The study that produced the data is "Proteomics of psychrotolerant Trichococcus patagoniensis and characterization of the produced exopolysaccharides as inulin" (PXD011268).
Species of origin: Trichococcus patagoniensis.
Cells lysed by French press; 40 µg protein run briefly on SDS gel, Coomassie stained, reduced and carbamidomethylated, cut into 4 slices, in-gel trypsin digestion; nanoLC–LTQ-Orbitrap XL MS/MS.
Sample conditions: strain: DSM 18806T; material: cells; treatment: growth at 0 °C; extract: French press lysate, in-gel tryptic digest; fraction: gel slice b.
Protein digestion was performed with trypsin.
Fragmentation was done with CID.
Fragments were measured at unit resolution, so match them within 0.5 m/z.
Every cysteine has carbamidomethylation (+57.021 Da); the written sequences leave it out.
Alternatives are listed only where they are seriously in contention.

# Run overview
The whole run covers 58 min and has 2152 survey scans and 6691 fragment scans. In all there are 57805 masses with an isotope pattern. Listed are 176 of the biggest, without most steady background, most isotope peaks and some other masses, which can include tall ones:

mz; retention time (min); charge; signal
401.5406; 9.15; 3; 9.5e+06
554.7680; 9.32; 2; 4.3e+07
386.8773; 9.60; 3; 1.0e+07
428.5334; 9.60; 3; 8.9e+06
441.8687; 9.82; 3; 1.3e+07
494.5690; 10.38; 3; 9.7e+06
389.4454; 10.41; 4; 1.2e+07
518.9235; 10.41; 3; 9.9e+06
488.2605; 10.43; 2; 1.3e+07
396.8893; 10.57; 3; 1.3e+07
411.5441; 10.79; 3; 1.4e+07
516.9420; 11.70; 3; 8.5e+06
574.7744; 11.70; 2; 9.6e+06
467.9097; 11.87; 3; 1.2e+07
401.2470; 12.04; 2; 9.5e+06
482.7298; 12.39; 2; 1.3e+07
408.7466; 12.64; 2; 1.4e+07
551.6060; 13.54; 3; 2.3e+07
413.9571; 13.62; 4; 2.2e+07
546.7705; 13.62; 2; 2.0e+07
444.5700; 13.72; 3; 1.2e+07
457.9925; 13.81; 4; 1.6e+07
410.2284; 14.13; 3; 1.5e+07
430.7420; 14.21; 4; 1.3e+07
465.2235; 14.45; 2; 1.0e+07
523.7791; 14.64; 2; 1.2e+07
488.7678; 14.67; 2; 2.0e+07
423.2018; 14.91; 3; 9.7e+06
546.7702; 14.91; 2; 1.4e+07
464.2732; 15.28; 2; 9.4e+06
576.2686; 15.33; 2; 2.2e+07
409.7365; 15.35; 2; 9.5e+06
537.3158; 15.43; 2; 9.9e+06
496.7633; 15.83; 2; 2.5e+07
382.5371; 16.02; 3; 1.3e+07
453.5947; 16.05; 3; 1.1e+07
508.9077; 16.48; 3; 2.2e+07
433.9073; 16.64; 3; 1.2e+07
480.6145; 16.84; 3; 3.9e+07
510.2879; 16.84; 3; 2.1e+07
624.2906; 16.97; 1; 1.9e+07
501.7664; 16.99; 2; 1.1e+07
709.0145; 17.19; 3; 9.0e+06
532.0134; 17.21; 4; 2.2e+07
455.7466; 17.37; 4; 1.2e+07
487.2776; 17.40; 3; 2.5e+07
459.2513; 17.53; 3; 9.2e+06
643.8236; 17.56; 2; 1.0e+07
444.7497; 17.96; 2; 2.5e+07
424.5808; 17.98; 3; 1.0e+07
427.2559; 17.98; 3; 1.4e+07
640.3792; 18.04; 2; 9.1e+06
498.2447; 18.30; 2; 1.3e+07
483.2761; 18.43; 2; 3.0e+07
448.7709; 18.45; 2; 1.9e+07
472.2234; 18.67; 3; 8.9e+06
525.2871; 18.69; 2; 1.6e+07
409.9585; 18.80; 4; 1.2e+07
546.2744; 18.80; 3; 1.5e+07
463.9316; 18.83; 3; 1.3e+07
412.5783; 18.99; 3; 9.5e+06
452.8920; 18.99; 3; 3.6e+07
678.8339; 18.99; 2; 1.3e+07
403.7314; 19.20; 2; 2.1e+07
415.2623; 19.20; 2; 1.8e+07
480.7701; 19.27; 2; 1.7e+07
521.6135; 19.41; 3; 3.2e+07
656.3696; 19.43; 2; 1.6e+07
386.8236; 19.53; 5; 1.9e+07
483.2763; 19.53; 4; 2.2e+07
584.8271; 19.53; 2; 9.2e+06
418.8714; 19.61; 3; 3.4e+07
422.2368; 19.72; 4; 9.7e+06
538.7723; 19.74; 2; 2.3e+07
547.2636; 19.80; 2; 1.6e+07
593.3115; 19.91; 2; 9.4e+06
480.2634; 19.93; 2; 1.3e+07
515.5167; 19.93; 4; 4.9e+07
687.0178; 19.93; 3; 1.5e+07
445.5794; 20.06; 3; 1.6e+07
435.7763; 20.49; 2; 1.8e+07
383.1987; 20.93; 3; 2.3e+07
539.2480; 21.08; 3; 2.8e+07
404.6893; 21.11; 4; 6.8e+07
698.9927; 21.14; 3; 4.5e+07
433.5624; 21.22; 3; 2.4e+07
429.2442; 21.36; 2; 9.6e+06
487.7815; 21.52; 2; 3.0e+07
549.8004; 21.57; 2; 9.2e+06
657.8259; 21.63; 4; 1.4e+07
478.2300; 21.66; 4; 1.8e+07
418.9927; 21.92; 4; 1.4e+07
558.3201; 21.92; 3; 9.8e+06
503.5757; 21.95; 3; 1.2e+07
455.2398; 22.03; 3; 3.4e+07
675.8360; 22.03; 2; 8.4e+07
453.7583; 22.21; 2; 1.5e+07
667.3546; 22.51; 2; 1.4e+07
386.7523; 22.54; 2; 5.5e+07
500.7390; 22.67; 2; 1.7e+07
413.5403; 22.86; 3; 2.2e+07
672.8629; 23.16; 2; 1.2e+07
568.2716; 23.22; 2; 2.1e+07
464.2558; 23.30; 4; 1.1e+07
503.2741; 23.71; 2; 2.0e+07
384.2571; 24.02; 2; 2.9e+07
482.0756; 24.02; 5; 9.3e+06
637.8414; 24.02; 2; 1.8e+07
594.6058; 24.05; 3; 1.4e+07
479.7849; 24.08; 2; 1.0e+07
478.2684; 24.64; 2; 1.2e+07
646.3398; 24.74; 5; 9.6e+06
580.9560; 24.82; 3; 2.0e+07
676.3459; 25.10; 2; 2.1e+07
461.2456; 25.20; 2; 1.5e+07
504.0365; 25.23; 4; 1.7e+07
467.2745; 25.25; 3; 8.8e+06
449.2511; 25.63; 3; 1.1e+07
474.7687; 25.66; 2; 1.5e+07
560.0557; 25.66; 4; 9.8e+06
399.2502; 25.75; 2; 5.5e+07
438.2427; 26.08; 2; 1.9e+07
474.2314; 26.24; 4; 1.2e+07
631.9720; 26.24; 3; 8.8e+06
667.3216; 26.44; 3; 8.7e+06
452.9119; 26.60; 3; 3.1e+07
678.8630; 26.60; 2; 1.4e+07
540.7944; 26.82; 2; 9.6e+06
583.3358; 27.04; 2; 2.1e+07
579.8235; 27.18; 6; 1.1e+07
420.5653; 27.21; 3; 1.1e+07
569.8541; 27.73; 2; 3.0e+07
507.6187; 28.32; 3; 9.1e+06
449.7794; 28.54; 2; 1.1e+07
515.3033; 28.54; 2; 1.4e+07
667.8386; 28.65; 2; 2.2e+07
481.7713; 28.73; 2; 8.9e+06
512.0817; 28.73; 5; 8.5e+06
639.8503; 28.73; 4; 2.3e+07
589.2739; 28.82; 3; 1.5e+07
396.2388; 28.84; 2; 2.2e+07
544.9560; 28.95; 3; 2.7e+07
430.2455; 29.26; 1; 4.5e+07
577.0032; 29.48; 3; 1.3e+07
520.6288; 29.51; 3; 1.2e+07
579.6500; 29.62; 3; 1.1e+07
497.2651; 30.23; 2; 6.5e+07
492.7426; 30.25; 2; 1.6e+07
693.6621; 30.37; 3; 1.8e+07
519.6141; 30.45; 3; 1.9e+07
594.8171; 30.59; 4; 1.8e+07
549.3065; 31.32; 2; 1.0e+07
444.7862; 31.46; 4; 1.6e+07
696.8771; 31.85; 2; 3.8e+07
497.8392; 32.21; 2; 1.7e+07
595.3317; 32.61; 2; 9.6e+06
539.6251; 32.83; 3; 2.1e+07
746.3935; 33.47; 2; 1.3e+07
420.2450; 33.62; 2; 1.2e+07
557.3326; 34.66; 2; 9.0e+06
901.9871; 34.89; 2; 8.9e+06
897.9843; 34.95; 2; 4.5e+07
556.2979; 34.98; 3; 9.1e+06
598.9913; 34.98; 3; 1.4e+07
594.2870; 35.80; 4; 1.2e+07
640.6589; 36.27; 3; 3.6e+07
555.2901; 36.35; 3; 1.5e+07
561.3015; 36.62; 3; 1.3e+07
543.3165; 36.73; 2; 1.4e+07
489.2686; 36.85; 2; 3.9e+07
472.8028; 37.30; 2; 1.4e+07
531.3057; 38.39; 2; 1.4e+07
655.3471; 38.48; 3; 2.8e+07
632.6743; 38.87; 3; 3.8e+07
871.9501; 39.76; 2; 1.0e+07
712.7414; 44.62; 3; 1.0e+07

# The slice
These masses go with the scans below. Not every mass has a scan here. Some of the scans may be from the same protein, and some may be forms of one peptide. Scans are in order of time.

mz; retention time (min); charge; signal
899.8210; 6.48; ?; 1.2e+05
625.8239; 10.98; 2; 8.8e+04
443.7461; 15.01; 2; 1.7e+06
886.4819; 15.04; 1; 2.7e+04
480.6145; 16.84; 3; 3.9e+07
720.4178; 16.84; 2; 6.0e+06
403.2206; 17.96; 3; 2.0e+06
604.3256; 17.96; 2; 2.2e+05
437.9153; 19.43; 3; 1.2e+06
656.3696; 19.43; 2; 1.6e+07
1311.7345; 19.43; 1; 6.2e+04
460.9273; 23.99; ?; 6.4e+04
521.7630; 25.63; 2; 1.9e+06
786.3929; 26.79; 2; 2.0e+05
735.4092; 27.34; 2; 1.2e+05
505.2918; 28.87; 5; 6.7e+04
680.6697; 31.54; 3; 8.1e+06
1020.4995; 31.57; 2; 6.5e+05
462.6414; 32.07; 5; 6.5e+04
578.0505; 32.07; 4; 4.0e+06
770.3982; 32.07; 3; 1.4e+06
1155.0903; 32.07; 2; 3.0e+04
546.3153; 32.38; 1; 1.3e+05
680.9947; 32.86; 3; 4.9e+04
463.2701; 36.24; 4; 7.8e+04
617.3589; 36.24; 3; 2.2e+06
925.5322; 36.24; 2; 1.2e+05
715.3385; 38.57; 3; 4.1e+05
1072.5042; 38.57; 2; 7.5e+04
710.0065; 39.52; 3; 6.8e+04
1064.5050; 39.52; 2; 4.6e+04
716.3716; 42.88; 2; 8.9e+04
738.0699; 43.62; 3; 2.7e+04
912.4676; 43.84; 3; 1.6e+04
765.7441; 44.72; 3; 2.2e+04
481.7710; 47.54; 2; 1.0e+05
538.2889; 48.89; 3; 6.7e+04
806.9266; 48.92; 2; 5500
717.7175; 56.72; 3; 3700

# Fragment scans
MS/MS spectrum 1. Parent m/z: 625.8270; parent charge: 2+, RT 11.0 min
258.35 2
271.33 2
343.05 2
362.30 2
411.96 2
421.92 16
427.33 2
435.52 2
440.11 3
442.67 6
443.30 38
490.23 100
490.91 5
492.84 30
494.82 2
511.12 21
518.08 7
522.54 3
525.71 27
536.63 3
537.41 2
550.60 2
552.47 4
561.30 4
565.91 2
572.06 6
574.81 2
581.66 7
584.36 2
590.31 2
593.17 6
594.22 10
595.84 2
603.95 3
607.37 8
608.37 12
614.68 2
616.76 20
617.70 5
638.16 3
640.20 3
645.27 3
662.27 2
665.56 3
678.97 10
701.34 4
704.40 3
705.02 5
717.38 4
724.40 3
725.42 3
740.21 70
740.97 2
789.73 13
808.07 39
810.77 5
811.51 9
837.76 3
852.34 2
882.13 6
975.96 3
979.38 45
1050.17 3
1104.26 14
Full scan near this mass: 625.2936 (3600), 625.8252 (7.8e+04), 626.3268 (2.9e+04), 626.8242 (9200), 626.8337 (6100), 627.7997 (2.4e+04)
Candidate peptides: unassigned

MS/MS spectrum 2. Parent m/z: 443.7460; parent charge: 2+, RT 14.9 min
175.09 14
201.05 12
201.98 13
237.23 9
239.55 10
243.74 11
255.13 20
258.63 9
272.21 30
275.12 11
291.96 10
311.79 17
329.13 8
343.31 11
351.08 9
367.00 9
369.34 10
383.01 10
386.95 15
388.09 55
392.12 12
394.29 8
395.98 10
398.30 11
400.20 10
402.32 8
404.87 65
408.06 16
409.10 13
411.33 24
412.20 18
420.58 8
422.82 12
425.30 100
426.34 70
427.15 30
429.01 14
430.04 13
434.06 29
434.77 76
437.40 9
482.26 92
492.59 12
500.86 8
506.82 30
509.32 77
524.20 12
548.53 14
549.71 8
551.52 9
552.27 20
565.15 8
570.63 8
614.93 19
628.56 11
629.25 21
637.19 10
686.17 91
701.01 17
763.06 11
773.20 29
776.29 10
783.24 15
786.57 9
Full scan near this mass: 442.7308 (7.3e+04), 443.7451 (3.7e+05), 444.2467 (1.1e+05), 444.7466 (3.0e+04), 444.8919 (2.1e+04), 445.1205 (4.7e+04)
Candidate peptides:
* LSGM(+15.99)PIPR (confident, 99%)
Peak labels: 175.09 is y1 | 201.05 is b2 | 272.21 is y2 | 386.95 is b4-18 or y7^2+ | 404.87 is b4 | 434.77 is precursor-18^2+ | 482.26 is y4 | 629.25 is y5 | 686.17 is y6 | 773.20 is y7

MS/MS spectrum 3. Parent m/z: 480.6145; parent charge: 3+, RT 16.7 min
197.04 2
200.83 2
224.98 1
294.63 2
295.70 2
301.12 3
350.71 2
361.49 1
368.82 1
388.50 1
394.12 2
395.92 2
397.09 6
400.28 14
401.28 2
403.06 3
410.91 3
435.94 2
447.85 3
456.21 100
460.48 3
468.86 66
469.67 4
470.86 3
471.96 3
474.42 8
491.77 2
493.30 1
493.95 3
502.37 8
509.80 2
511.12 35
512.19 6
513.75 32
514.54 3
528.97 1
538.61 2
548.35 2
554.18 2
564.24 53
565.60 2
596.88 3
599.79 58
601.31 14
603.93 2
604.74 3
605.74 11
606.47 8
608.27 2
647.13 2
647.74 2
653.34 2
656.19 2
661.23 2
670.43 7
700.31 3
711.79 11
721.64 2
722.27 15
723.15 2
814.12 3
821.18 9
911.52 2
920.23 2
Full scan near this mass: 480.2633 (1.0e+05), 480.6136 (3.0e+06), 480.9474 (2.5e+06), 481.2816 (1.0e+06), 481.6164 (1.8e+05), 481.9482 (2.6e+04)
Candidate peptides:
* QLATDPNVVVQKK (confident, 99%)
Peak labels: 301.12 is y5^2+ | 350.71 is y6^2+ | 397.09 is b4-17 | 400.28 is y11^3+ | 403.06 is y3 | 456.21 is y8^2+ | 502.37 is y4 | 511.12 is b5-18 | 513.75 is y9^2+ | 564.24 is y10^2+ | 599.79 is y11^2+ | 601.31 is y5 | 700.31 is y6 | 722.27 is b7-18 | 723.15 is b7-18 iso1 | 821.18 is b8-18

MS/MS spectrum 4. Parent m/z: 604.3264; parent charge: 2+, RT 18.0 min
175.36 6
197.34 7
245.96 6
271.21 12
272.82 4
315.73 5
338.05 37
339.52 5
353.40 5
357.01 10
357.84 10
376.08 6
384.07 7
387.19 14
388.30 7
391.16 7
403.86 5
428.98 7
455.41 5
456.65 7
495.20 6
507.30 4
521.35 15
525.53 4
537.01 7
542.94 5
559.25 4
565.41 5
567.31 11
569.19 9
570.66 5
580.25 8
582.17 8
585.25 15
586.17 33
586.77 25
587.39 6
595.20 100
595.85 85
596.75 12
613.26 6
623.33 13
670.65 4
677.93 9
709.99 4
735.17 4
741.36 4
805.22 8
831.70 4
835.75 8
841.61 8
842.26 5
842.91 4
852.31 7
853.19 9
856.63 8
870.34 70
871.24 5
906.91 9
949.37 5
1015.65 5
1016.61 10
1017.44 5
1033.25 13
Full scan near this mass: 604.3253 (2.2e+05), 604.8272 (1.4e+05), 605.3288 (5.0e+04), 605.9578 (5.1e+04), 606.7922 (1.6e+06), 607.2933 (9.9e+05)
Candidate peptides:
* QLLTEREYR (fairly confident, 95%)
Peak labels: 338.05 is y2 | 567.31 is b5-18 | 585.25 is b5 | 595.20 is precursor-18^2+ | 623.33 is y4 | 735.17 is y5-17 | 741.36 is b6 | 852.31 is b7-18 | 853.19 is y6 | 870.34 is b7 | 871.24 is b7 iso1 | 949.37 is y7-17 | 1033.25 is b8

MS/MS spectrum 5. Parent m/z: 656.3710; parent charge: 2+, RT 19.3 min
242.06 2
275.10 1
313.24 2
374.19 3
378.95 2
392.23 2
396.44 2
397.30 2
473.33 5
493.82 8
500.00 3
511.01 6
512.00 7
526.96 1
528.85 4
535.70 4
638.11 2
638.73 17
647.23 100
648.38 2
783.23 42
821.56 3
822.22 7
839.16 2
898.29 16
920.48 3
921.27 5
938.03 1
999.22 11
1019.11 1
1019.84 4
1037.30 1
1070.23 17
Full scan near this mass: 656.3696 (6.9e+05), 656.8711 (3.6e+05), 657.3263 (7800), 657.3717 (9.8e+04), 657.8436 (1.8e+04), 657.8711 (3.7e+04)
Relative to scan 3, the neutral mass is about 128.09 Da lighter. Shifted by that mass, divided by the ion's charge: scan 3's y4 to 374.19 (y3 here), y5 to 473.33 (y4 here), y10^2+ to 500.00 (y9^2+ here), y11^2+ to 535.70 (y10^2+ here).
Candidate peptides:
* QLATDPNVVVQK (confident, 99%)
Peak labels: 242.06 is b2 | 374.19 is y3 | 473.33 is y4 | 500.00 is y9^2+ | 511.01 is b5-18 | 512.00 is b5-17 | 528.85 is b5 | 535.70 is y10^2+ | 647.23 is precursor-18^2+ | 783.23 is y7 | 822.22 is b8-17 | 839.16 is b8 | 898.29 is y8 | 921.27 is b9-17 | 999.22 is y9 | 1037.30 is b10 | 1070.23 is y10

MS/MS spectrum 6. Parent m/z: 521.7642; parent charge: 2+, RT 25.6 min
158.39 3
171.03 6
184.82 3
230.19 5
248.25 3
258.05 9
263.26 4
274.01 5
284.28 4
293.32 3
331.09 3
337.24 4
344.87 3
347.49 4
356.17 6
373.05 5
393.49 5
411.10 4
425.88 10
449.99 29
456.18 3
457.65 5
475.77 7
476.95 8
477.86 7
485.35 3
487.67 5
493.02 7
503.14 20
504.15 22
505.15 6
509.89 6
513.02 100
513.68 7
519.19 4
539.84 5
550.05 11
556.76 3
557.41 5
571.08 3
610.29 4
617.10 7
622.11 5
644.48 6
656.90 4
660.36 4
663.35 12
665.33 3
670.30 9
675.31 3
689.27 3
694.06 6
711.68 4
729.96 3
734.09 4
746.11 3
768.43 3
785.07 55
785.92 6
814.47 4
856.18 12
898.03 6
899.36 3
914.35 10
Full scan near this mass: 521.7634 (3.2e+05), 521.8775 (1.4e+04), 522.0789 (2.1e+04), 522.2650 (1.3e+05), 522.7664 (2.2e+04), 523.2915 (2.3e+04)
Candidate peptides:
* WADLMAAHK (confident, 98%)
Peak labels: 258.05 is b2 | 373.05 is b3 | 425.88 is y4 | 513.02 is precursor-18^2+ | 617.10 is b5 | 670.30 is y6 | 785.07 is y7 | 785.92 is y7 iso1 | 856.18 is y8

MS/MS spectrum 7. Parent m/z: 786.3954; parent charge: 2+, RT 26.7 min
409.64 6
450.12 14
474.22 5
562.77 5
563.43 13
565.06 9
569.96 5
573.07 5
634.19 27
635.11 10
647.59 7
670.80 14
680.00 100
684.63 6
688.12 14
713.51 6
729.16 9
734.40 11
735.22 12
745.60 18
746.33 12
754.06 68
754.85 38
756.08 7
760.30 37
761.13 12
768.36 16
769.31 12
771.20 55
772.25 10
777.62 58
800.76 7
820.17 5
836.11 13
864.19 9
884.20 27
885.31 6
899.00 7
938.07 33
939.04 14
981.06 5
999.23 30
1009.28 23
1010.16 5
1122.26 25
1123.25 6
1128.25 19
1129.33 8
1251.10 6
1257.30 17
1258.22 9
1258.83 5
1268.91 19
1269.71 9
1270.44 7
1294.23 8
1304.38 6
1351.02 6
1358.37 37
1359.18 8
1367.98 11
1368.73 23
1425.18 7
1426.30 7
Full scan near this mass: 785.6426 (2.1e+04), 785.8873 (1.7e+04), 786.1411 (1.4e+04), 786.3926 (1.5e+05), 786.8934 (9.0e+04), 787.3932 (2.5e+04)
Candidate peptides:
* NVTEEDIHALM(+15.99)VGK (confident, 99%)
Peak labels: 450.12 is y4 | 573.07 is b5 | 634.19 is y6 | 635.11 is y6 iso1 | 670.80 is y12-18^2+ or b6-17 | 680.00 is y12^2+ | 684.63 is b12^2+ | 688.12 is b6 | 729.16 is y13^2+ | 771.20 is y7 | 772.25 is y7 iso1 | 777.62 is precursor-18^2+ | 884.20 is y8 | 885.31 is y8 iso1 | 938.07 is b8 | 939.04 is b8 iso1 | 999.23 is y9 | 1009.28 is b9 | 1010.16 is b9 iso1 | 1122.26 is b10 | 1123.25 is b10 iso1 | 1128.25 is y10 | 1129.33 is y10 iso1 | 1257.30 is y11 | 1258.22 is y11 iso1 | 1358.37 is y12 | 1359.18 is y12 iso1

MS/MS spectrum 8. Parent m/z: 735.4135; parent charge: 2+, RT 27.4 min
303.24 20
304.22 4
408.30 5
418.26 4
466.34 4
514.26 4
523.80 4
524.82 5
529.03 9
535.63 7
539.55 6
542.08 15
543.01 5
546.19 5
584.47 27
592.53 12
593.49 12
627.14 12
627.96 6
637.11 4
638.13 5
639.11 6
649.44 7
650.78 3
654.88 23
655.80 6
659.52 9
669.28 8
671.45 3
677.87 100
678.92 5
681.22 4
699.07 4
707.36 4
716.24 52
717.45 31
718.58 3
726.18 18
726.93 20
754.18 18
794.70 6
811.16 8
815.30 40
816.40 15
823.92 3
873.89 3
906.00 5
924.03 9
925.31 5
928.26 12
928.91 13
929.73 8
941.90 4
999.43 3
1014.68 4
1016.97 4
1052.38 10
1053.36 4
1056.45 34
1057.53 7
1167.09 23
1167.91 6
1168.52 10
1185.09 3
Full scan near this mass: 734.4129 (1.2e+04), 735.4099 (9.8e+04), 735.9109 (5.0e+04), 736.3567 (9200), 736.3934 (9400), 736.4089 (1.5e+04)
Candidate peptides:
* DGIQGAIVGIQDKR (confident, 99%)
Peak labels: 303.24 is y2 | 418.26 is y3 | 529.03 is y4-17 or y10^2+ | 542.08 is b6 | 543.01 is b6 iso1 | 546.19 is y4 | 592.53 is y11^2+ | 627.14 is a7 | 637.11 is b7-18 | 638.13 is b7-17 | 659.52 is y5 | 677.87 is y13^2+ | 716.24 is y6 | 726.18 is precursor-18^2+ | 754.18 is b8 | 811.16 is b9 | 815.30 is y7 | 816.40 is y7 iso1 | 928.26 is y8 | 999.43 is y9 | 1052.38 is b11 | 1053.36 is b11 iso1 | 1056.45 is y10 | 1057.53 is y10 iso1

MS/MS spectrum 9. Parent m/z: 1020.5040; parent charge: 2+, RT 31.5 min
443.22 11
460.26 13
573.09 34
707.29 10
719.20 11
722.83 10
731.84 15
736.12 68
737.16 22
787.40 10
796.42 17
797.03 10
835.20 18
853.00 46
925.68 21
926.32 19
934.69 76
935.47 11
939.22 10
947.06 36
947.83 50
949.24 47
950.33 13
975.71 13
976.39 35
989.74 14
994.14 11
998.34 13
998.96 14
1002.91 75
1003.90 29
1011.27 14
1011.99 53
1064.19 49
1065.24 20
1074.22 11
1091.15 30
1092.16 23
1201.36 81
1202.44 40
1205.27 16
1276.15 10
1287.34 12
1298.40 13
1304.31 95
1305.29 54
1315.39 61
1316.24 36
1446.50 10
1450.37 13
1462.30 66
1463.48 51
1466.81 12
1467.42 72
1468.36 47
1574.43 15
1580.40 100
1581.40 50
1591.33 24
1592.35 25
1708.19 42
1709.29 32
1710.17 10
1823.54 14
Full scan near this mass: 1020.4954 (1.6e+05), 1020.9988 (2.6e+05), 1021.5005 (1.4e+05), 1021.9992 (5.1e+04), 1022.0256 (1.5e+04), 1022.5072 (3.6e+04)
Candidate peptides:
* TAYIEFNHDNVYLQNAK (confident, 99%)
Peak labels: 573.09 is y5 | 719.20 is y6-17 | 722.83 is y12-18^2+ | 731.84 is y12^2+ | 736.12 is y6 | 737.16 is y6 iso1 | 796.42 is y13^2+ | 835.20 is y7 | 853.00 is y14^2+ | 934.69 is y15^2+ | 949.24 is y8 | 950.33 is y8 iso1 | 1011.27 is precursor-18^2+ | 1064.19 is y9 | 1065.24 is y9 iso1 | 1074.22 is b9-17 | 1091.15 is b9 | 1092.16 is b9 iso1 | 1201.36 is y10 | 1202.44 is y10 iso1 | 1205.27 is b10 | 1287.34 is b11-17 | 1298.40 is y11-17 | 1304.31 is b11 | 1305.29 is b11 iso1 | 1315.39 is y11 | 1316.24 is y11 iso1 | 1450.37 is b12-17 | 1462.30 is y12 | 1463.48 is y12 iso1 | 1467.42 is b12 | 1468.36 is b12 iso1 | 1574.43 is y13-17 | 1580.40 is b13 | 1581.40 is b13 iso1

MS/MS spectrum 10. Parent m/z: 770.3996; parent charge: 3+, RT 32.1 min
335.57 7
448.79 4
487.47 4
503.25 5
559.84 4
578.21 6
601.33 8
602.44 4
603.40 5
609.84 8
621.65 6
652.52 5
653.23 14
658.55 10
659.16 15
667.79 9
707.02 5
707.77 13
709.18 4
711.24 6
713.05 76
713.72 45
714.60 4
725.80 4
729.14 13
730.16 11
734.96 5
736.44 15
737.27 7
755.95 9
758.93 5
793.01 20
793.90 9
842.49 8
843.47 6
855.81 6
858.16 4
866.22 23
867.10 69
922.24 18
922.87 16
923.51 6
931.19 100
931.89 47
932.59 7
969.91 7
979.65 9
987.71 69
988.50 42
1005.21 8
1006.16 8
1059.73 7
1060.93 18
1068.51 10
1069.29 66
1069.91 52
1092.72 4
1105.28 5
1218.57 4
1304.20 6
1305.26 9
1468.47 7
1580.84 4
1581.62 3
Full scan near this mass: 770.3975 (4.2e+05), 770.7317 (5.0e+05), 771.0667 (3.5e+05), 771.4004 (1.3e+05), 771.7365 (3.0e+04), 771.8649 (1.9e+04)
Against scan 9, this peptide measures about 269.18 Da heavier. Recurring here: that scan's b13. Shifted by that mass, divided by the ion's charge: that scan's y5 to 842.49 (y7 here), y8 to 1218.57 (y10 here), y12^2+ to 866.22 (y14^2+ here), y13^2+ to 931.19 (y15^2+ here), y14^2+ to 987.71 (y16^2+ here).
Candidate peptides:
* TAYIEFNHDNVYLQNAKLR (confident, 99%)
Peak labels: 487.47 is y4 | 503.25 is y8^2+ | 601.33 is y5 | 602.44 is y5 iso1 | 603.40 is b10^2+ | 609.84 is y10^2+ | 653.23 is b11^2+ or y16-17^3+ | 658.55 is y11-18^2+ | 659.16 is y16^3+ or y11-17^2+ | 667.79 is y11^2+ | 713.05 is y17^3+ | 729.14 is y6 | 793.01 is y13^2+ | 842.49 is y7 | 866.22 is y14^2+ | 922.24 is y15-18^2+ | 931.19 is y15^2+ | 987.71 is y16^2+ | 1068.51 is b18^2+ | 1069.29 is y17^2+ | 1218.57 is y10 | 1580.84 is b13

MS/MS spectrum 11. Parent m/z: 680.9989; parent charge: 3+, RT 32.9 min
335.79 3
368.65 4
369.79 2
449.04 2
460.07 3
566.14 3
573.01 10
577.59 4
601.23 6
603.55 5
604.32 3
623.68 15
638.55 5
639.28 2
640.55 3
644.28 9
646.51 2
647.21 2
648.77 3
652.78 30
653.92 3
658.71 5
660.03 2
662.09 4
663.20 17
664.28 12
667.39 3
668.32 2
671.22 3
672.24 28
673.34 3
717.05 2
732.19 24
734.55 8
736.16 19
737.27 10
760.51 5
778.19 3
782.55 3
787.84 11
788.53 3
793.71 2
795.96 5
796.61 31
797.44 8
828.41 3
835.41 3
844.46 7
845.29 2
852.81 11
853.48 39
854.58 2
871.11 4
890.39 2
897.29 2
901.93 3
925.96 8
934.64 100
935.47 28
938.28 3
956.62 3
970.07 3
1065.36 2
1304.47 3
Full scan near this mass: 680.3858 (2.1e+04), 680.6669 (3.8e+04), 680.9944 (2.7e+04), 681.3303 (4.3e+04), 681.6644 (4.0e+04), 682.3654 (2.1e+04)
Candidate peptides:
* TAYIEFNHDNVYLQNAK at M+1 (leaning, 65%)
* TAYIEFN(+0.98)HDNVYLQNAK (doubtful, 15%)
* TAYIEFNHDN(+0.98)VYLQNAK (doubtful, 5%)
Peak labels for the first candidate: 623.68 is y15^3+ | 644.28 is b11-17^2+ or b11-18^2+ | 652.78 is b11^2+ | 732.19 is y12^2+ | 734.55 is b12^2+ | 736.16 is y6 | 737.27 is y6 iso1 | 787.84 is y13-17^2+ or y13-18^2+ | 796.61 is y13^2+ | 835.41 is y7 | 852.81 is y14^2+ | 934.64 is y15^2+ | 970.07 is y16^2+ | 1304.47 is b11

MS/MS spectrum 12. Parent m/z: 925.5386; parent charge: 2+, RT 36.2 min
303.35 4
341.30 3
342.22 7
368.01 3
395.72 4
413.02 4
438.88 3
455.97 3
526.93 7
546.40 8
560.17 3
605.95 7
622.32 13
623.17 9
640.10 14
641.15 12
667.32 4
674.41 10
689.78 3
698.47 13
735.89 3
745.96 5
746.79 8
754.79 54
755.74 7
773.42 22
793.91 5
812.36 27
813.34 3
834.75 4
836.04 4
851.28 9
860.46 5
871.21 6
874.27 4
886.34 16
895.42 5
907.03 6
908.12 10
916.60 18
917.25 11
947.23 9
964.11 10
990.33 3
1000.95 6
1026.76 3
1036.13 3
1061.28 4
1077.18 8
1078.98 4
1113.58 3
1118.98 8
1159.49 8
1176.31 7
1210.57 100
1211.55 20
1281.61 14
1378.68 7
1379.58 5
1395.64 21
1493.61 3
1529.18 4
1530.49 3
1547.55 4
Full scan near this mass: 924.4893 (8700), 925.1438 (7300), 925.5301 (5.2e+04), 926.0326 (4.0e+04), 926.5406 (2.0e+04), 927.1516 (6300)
Candidate peptides:
* LLDLNAPNIIVQNEKR (confident, 99%)
Peak labels: 342.22 is b3 | 546.40 is y4 | 605.95 is y10^2+ | 622.32 is b6-18 | 640.10 is b6 | 674.41 is y5 | 698.47 is y12^2+ | 754.79 is y13^2+ | 773.42 is y6 | 812.36 is y14^2+ | 851.28 is b8 | 886.34 is y7 | 916.60 is precursor-18^2+ | 917.25 is precursor-17^2+ | 947.23 is b9-17 | 1113.58 is y9 | 1159.49 is b11-17 | 1210.57 is y10 | 1211.55 is y10 iso1 | 1281.61 is y11 | 1378.68 is y12-17 | 1379.58 is y12-17 iso1 | 1395.64 is y12 | 1547.55 is b14

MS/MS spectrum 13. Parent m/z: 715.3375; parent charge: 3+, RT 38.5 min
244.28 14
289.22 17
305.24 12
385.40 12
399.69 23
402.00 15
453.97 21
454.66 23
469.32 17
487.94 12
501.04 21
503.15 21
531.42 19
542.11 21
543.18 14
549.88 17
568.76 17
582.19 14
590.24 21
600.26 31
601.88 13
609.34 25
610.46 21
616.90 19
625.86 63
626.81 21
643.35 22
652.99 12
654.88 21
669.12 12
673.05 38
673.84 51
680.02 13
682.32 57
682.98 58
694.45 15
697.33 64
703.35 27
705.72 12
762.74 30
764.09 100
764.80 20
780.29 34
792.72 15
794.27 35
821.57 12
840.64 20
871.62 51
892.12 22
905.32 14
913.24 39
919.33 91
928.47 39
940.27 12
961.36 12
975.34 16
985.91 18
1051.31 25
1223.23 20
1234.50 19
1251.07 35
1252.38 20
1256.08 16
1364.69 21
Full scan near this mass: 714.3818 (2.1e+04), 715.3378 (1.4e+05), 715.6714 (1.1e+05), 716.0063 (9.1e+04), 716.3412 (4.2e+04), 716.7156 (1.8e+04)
Candidate peptides:
* M(+15.99)QDSATGSGSIEAIYNTINR (fairly confident, 90%)
Peak labels: 289.22 is y2 | 402.00 is y3 | 503.15 is y4 | 600.26 is y5-17 | 673.84 is b14-18^2+ | 682.98 is b14^2+ | 764.09 is b15^2+ | 780.29 is y6 | 794.27 is b8 | 821.57 is b16^2+ | 871.62 is b17^2+ | 919.33 is b18-18^2+ | 928.47 is b18^2+ | 1051.31 is b11 | 1364.69 is b14

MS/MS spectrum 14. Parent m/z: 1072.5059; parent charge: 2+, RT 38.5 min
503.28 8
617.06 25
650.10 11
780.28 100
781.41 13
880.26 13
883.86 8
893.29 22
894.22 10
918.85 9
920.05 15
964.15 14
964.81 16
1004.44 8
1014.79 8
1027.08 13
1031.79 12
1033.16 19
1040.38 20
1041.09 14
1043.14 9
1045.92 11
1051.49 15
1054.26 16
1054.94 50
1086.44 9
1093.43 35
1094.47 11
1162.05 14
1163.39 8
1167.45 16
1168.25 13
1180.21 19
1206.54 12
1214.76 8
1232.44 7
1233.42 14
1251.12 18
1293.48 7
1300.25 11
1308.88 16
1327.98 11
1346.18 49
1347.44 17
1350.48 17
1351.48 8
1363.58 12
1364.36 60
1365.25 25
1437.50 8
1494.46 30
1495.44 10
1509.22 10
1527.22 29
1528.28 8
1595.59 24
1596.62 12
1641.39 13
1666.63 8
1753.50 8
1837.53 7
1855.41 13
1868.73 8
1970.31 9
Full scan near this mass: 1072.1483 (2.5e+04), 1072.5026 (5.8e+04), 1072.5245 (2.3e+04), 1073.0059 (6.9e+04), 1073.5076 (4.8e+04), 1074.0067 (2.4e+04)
Same neutral mass as scan 13, at another charge and at about the same time. Shared peaks include that scan's b14, y4 and y6.
Candidate peptides:
* M(+15.99)QDSATGSGSIEAIYNTINR (confident, 99%)
Peak labels: 503.28 is y4 | 617.06 is y5 | 650.10 is b6 | 780.28 is y6 | 781.41 is y6 iso1 | 893.29 is y7 | 894.22 is y7 iso1 | 920.05 is b10-18 | 964.15 is y8 | 1033.16 is b11-18 | 1093.43 is y9 | 1094.47 is y9 iso1 | 1163.39 is b12-17 | 1180.21 is b12 | 1206.54 is y10 | 1233.42 is b13-18 | 1251.12 is b13 | 1293.48 is y11 | 1346.18 is b14-18 | 1347.44 is b14-17 | 1350.48 is y12 | 1351.48 is y12 iso1 | 1364.36 is b14 | 1365.25 is b14 iso1 | 1437.50 is y13 | 1494.46 is y14 | 1495.44 is y14 iso1 | 1595.59 is y15 | 1596.62 is y15 iso1 | 1641.39 is b16 | 1666.63 is y16 | 1753.50 is y17 | 1837.53 is b18-18 | 1868.73 is y18

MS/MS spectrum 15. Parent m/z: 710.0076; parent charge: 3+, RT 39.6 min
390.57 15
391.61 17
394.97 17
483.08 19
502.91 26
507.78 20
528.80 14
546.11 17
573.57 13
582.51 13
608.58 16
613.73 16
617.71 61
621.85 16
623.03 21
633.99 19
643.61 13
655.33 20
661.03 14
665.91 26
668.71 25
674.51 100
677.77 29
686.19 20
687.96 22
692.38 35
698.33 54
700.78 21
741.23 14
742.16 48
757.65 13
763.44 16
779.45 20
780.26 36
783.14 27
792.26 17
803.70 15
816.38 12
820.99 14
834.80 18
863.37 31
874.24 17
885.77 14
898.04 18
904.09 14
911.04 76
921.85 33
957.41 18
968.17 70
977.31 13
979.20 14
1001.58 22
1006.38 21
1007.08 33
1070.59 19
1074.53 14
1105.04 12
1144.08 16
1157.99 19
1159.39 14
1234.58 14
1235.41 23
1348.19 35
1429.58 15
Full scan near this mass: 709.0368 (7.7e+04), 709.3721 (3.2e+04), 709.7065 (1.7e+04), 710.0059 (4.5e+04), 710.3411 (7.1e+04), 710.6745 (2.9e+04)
Against scan 14, the neutral mass is about 16.00 Da lighter. Shared peaks include scan 14's y6. Moved by the same mass: scan 14's b6 to 633.99, b13 to 1235.41.
Candidate peptides:
* MQDSATGSGSIEAIYNTINR (fairly confident, 90%)
Peak labels: 390.57 is y6^2+ | 582.51 is b12^2+ | 633.99 is b6 | 665.91 is b14-18^2+ | 674.51 is b14^2+ | 780.26 is y6 | 977.31 is b19^2+ | 1235.41 is b13

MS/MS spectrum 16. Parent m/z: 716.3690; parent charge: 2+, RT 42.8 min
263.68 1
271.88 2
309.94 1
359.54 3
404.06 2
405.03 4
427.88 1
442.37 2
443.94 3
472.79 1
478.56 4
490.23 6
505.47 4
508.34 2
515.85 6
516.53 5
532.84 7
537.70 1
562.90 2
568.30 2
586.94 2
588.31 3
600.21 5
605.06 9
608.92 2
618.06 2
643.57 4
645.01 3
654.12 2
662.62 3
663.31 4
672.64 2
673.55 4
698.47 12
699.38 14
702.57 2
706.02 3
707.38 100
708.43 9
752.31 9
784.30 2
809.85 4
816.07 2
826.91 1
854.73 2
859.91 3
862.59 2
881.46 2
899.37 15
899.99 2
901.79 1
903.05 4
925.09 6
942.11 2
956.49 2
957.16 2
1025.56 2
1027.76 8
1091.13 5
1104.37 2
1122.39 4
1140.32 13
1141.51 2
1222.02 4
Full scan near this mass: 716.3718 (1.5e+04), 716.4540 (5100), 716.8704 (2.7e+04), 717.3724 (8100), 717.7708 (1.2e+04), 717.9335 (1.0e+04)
Candidate peptides:
* QYIQFFDTTLR (confident, 99%)
Peak labels: 405.03 is b3 | 490.23 is y4 | 588.31 is y5-17 | 605.06 is y5 | 663.31 is b5-17 | 707.38 is precursor-18^2+ | 752.31 is y6 | 881.46 is y7-18 | 899.37 is y7 | 942.11 is b7 | 1122.39 is y9-18 | 1140.32 is y9 | 1141.51 is y9 iso1

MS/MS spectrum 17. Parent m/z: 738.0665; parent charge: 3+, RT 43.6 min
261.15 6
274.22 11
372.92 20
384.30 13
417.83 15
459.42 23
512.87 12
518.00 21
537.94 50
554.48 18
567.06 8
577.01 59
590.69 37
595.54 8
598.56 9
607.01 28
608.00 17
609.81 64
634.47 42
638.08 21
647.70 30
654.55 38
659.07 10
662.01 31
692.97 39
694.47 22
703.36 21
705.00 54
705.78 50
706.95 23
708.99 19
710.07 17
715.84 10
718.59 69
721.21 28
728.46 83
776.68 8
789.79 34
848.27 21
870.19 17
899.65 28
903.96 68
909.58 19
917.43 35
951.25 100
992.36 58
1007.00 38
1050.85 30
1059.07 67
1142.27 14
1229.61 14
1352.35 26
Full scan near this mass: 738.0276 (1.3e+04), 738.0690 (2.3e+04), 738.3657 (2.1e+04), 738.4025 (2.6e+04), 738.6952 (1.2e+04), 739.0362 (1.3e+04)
Candidate peptides: unassigned

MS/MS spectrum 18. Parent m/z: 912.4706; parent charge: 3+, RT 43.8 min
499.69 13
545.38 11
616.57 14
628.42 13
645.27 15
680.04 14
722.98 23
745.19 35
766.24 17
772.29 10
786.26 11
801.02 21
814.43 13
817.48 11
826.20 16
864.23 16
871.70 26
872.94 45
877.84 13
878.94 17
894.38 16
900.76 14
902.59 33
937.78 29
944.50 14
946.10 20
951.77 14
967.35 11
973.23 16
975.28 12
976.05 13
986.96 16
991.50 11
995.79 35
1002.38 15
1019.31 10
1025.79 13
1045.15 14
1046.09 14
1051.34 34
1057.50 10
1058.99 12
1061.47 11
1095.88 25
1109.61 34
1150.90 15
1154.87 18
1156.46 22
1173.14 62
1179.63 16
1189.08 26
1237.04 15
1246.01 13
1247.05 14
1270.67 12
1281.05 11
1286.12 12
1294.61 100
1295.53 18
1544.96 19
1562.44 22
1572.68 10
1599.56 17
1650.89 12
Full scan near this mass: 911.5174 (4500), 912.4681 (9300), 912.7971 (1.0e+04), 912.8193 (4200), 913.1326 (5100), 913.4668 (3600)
Candidate peptides:
* ETSTVVNLFQQESVDNAQVTGELVK (fairly confident, 90%)
Peak labels: 745.19 is y7 | 826.20 is b8-18 | 872.94 is y16^2+ | 944.50 is y9 | 946.10 is y17^2+ | 973.23 is b9-18 | 986.96 is b18-18^2+ | 995.79 is b18^2+ | 1045.15 is b19^2+ | 1095.88 is b20^2+ | 1109.61 is y20^2+ | 1173.14 is y11 | 1189.08 is b22^2+ | 1286.12 is b24-18^2+ | 1562.44 is b14

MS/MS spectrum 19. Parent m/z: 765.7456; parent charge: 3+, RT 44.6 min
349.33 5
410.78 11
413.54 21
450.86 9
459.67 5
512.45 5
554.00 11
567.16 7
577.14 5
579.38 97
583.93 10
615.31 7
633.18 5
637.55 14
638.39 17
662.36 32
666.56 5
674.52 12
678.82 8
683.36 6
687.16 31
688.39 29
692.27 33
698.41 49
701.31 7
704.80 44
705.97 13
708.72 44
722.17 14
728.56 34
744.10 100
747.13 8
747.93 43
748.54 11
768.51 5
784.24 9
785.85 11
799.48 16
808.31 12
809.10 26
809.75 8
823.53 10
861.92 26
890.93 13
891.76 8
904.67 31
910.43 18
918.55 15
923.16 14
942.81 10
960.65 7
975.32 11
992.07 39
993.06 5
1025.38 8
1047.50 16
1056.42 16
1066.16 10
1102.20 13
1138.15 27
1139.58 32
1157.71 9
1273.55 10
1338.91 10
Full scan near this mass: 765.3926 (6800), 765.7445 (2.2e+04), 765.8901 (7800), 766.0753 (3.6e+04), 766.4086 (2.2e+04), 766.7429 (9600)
Candidate peptides:
* IAQM(+15.99)GYEITDPAEIKILFAR (fairly confident, 90%)
Peak labels: 579.38 is y10^2+ | 687.16 is y12^2+ | 744.10 is y13^2+ | 747.13 is y6 | 799.48 is y14-18^2+ | 808.31 is y14^2+ | 809.10 is b7 | 918.55 is y16^2+ | 942.81 is b17-18^2+ | 992.07 is y17^2+ | 1025.38 is b18^2+ | 1056.42 is y18^2+ | 1138.15 is b10 | 1157.71 is y10

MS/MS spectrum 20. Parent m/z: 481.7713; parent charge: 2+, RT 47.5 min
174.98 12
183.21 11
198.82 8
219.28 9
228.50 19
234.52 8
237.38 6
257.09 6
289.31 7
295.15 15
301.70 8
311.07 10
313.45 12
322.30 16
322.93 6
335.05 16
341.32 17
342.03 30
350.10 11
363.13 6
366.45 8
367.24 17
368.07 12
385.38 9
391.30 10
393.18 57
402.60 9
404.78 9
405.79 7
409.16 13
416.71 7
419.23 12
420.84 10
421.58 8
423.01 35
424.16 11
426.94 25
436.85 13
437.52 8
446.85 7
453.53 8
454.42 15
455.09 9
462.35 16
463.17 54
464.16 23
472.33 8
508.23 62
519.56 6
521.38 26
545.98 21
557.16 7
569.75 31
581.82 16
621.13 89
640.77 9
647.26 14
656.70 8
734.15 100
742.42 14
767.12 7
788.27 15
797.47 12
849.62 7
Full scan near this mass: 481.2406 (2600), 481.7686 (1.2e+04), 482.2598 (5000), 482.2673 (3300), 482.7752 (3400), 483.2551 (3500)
Candidate peptides:
* LDILDAFR (confident, 99%)
Peak labels: 174.98 is y1 | 311.07 is y5^2+ | 322.30 is y2 | 342.03 is b3 | 393.18 is y3 | 455.09 is b4 | 508.23 is y4 | 621.13 is y5 | 734.15 is y6 | 788.27 is b7

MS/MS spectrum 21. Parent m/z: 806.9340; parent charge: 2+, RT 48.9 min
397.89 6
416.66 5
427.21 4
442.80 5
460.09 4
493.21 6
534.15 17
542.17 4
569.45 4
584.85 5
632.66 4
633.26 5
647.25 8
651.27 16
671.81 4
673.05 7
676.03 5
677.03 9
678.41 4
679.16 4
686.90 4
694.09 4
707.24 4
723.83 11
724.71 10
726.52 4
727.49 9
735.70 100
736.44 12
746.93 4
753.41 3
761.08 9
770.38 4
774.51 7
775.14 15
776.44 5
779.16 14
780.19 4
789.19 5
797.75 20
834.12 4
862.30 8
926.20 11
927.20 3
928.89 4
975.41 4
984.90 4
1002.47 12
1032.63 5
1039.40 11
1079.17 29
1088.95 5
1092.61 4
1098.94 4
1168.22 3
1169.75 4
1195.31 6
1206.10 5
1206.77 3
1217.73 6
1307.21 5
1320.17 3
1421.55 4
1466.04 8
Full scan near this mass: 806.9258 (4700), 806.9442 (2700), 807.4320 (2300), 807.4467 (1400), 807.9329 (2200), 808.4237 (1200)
Candidate peptides:
* EMAIELFKPFLM(+15.99)K (confident, 99%)
Peak labels: 651.27 is y5 | 677.03 is y11^2+ | 779.16 is y6 | 780.19 is y6 iso1 | 797.75 is precursor-18^2+ | 834.12 is b7 | 926.20 is y7 | 927.20 is y7 iso1 | 1039.40 is y8

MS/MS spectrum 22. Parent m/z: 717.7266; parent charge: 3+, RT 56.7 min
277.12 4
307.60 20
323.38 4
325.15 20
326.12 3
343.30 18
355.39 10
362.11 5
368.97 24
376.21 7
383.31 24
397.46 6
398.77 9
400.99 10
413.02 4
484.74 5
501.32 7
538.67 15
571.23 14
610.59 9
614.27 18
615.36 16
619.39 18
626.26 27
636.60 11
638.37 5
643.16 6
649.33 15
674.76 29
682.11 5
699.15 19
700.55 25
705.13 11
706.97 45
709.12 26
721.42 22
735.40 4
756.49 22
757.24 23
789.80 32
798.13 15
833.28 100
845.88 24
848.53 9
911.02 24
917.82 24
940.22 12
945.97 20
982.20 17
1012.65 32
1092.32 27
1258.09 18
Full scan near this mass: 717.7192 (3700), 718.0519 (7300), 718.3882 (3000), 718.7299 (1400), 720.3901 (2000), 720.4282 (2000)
Candidate peptides: unknown

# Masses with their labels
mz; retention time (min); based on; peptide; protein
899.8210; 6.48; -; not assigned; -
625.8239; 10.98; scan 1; not assigned; -
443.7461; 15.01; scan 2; LSGM(+15.99)PIPR; leuA
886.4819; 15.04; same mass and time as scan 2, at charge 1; LSGM(+15.99)PIPR; leuA
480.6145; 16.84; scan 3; QLATDPNVVVQKK; Peptide/nickel transport system substrate-binding protein/oligopeptide transport system substrate-binding protein (A0A2T5IKX0)
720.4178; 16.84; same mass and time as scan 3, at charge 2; QLATDPNVVVQKK; Peptide/nickel transport system substrate-binding protein/oligopeptide transport system substrate-binding protein (A0A2T5IKX0)
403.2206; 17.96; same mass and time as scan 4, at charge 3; QLLTEREYR; rpoC
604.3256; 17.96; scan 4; QLLTEREYR; rpoC
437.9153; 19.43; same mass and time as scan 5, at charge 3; QLATDPNVVVQK; Peptide/nickel transport system substrate-binding protein/oligopeptide transport system substrate-binding protein (A0A2T5IKX0)
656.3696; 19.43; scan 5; QLATDPNVVVQK; Peptide/nickel transport system substrate-binding protein/oligopeptide transport system substrate-binding protein (A0A2T5IKX0)
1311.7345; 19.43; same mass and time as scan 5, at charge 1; QLATDPNVVVQK; Peptide/nickel transport system substrate-binding protein/oligopeptide transport system substrate-binding protein (A0A2T5IKX0)
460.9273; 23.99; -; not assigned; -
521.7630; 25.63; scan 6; WADLMAAHK; Peptide/nickel transport system substrate-binding protein/oligopeptide transport system substrate-binding protein (A0A2T5IKX0)
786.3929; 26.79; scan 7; NVTEEDIHALM(+15.99)VGK; leuA
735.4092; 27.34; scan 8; DGIQGAIVGIQDKR; leuA
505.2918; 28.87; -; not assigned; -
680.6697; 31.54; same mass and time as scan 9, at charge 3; TAYIEFNHDNVYLQNAK; Peptide/nickel transport system substrate-binding protein/oligopeptide transport system substrate-binding protein (A0A2T5IKX0)
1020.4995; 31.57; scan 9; TAYIEFNHDNVYLQNAK; Peptide/nickel transport system substrate-binding protein/oligopeptide transport system substrate-binding protein (A0A2T5IKX0)
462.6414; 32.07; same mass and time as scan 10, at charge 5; TAYIEFNHDNVYLQNAKLR; Peptide/nickel transport system substrate-binding protein/oligopeptide transport system substrate-binding protein (A0A2T5IKX0)
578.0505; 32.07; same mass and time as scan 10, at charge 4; TAYIEFNHDNVYLQNAKLR; Peptide/nickel transport system substrate-binding protein/oligopeptide transport system substrate-binding protein (A0A2T5IKX0)
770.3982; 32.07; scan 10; TAYIEFNHDNVYLQNAKLR; Peptide/nickel transport system substrate-binding protein/oligopeptide transport system substrate-binding protein (A0A2T5IKX0)
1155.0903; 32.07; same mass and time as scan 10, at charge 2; TAYIEFNHDNVYLQNAKLR; Peptide/nickel transport system substrate-binding protein/oligopeptide transport system substrate-binding protein (A0A2T5IKX0)
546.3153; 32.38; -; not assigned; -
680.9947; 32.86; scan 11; TAYIEFNHDNVYLQNAK at M+1 (modification uncertain); Peptide/nickel transport system substrate-binding protein/oligopeptide transport system substrate-binding protein (A0A2T5IKX0)
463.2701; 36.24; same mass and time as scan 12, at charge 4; LLDLNAPNIIVQNEKR; rpoC
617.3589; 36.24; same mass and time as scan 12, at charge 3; LLDLNAPNIIVQNEKR; rpoC
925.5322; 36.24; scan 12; LLDLNAPNIIVQNEKR; rpoC
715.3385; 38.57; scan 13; M(+15.99)QDSATGSGSIEAIYNTINR; leuA
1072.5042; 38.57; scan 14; M(+15.99)QDSATGSGSIEAIYNTINR; leuA
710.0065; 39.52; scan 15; MQDSATGSGSIEAIYNTINR; leuA
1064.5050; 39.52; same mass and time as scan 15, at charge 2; MQDSATGSGSIEAIYNTINR; leuA
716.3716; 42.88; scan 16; QYIQFFDTTLR; leuA
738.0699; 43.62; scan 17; not assigned; -
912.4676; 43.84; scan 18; ETSTVVNLFQQESVDNAQVTGELVK; Peptide/nickel transport system substrate-binding protein/oligopeptide transport system substrate-binding protein (A0A2T5IKX0)
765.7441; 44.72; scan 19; IAQM(+15.99)GYEITDPAEIKILFAR; leuA
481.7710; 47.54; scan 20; LDILDAFR; rpoC
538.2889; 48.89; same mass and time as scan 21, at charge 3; EMAIELFKPFLM(+15.99)K; rpoC
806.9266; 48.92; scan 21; EMAIELFKPFLM(+15.99)K; rpoC
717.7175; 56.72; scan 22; not assigned; -

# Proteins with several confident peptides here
- Scans 2, 7, 8, 13, 14, 15, 16 and 19: 6 peptides of 2-isopropylmalate synthase (leuA, A0A2T5IAV5). These scans cover residues 5-15, 278-285, 343-362, 372-385, 405-418 and 424-443 of its 518 residues.
- Scans 3, 5, 6, 9, 10, 11 and 18: 6 peptides of Peptide/nickel transport system substrate-binding protein/oligopeptide transport system substrate-binding protein (C8U37_10839, A0A2T5IKX0). These scans cover residues 258-295, 298-316 and 496-504 of its 549 residues.
- Scans 4, 12, 20 and 21: 4 peptides of DNA-directed RNA polymerase subunit beta' (rpoC, A0A2T5IJC0). These scans cover residues 148-156, 210-217, 271-286 and 360-372 of its 1214 residues.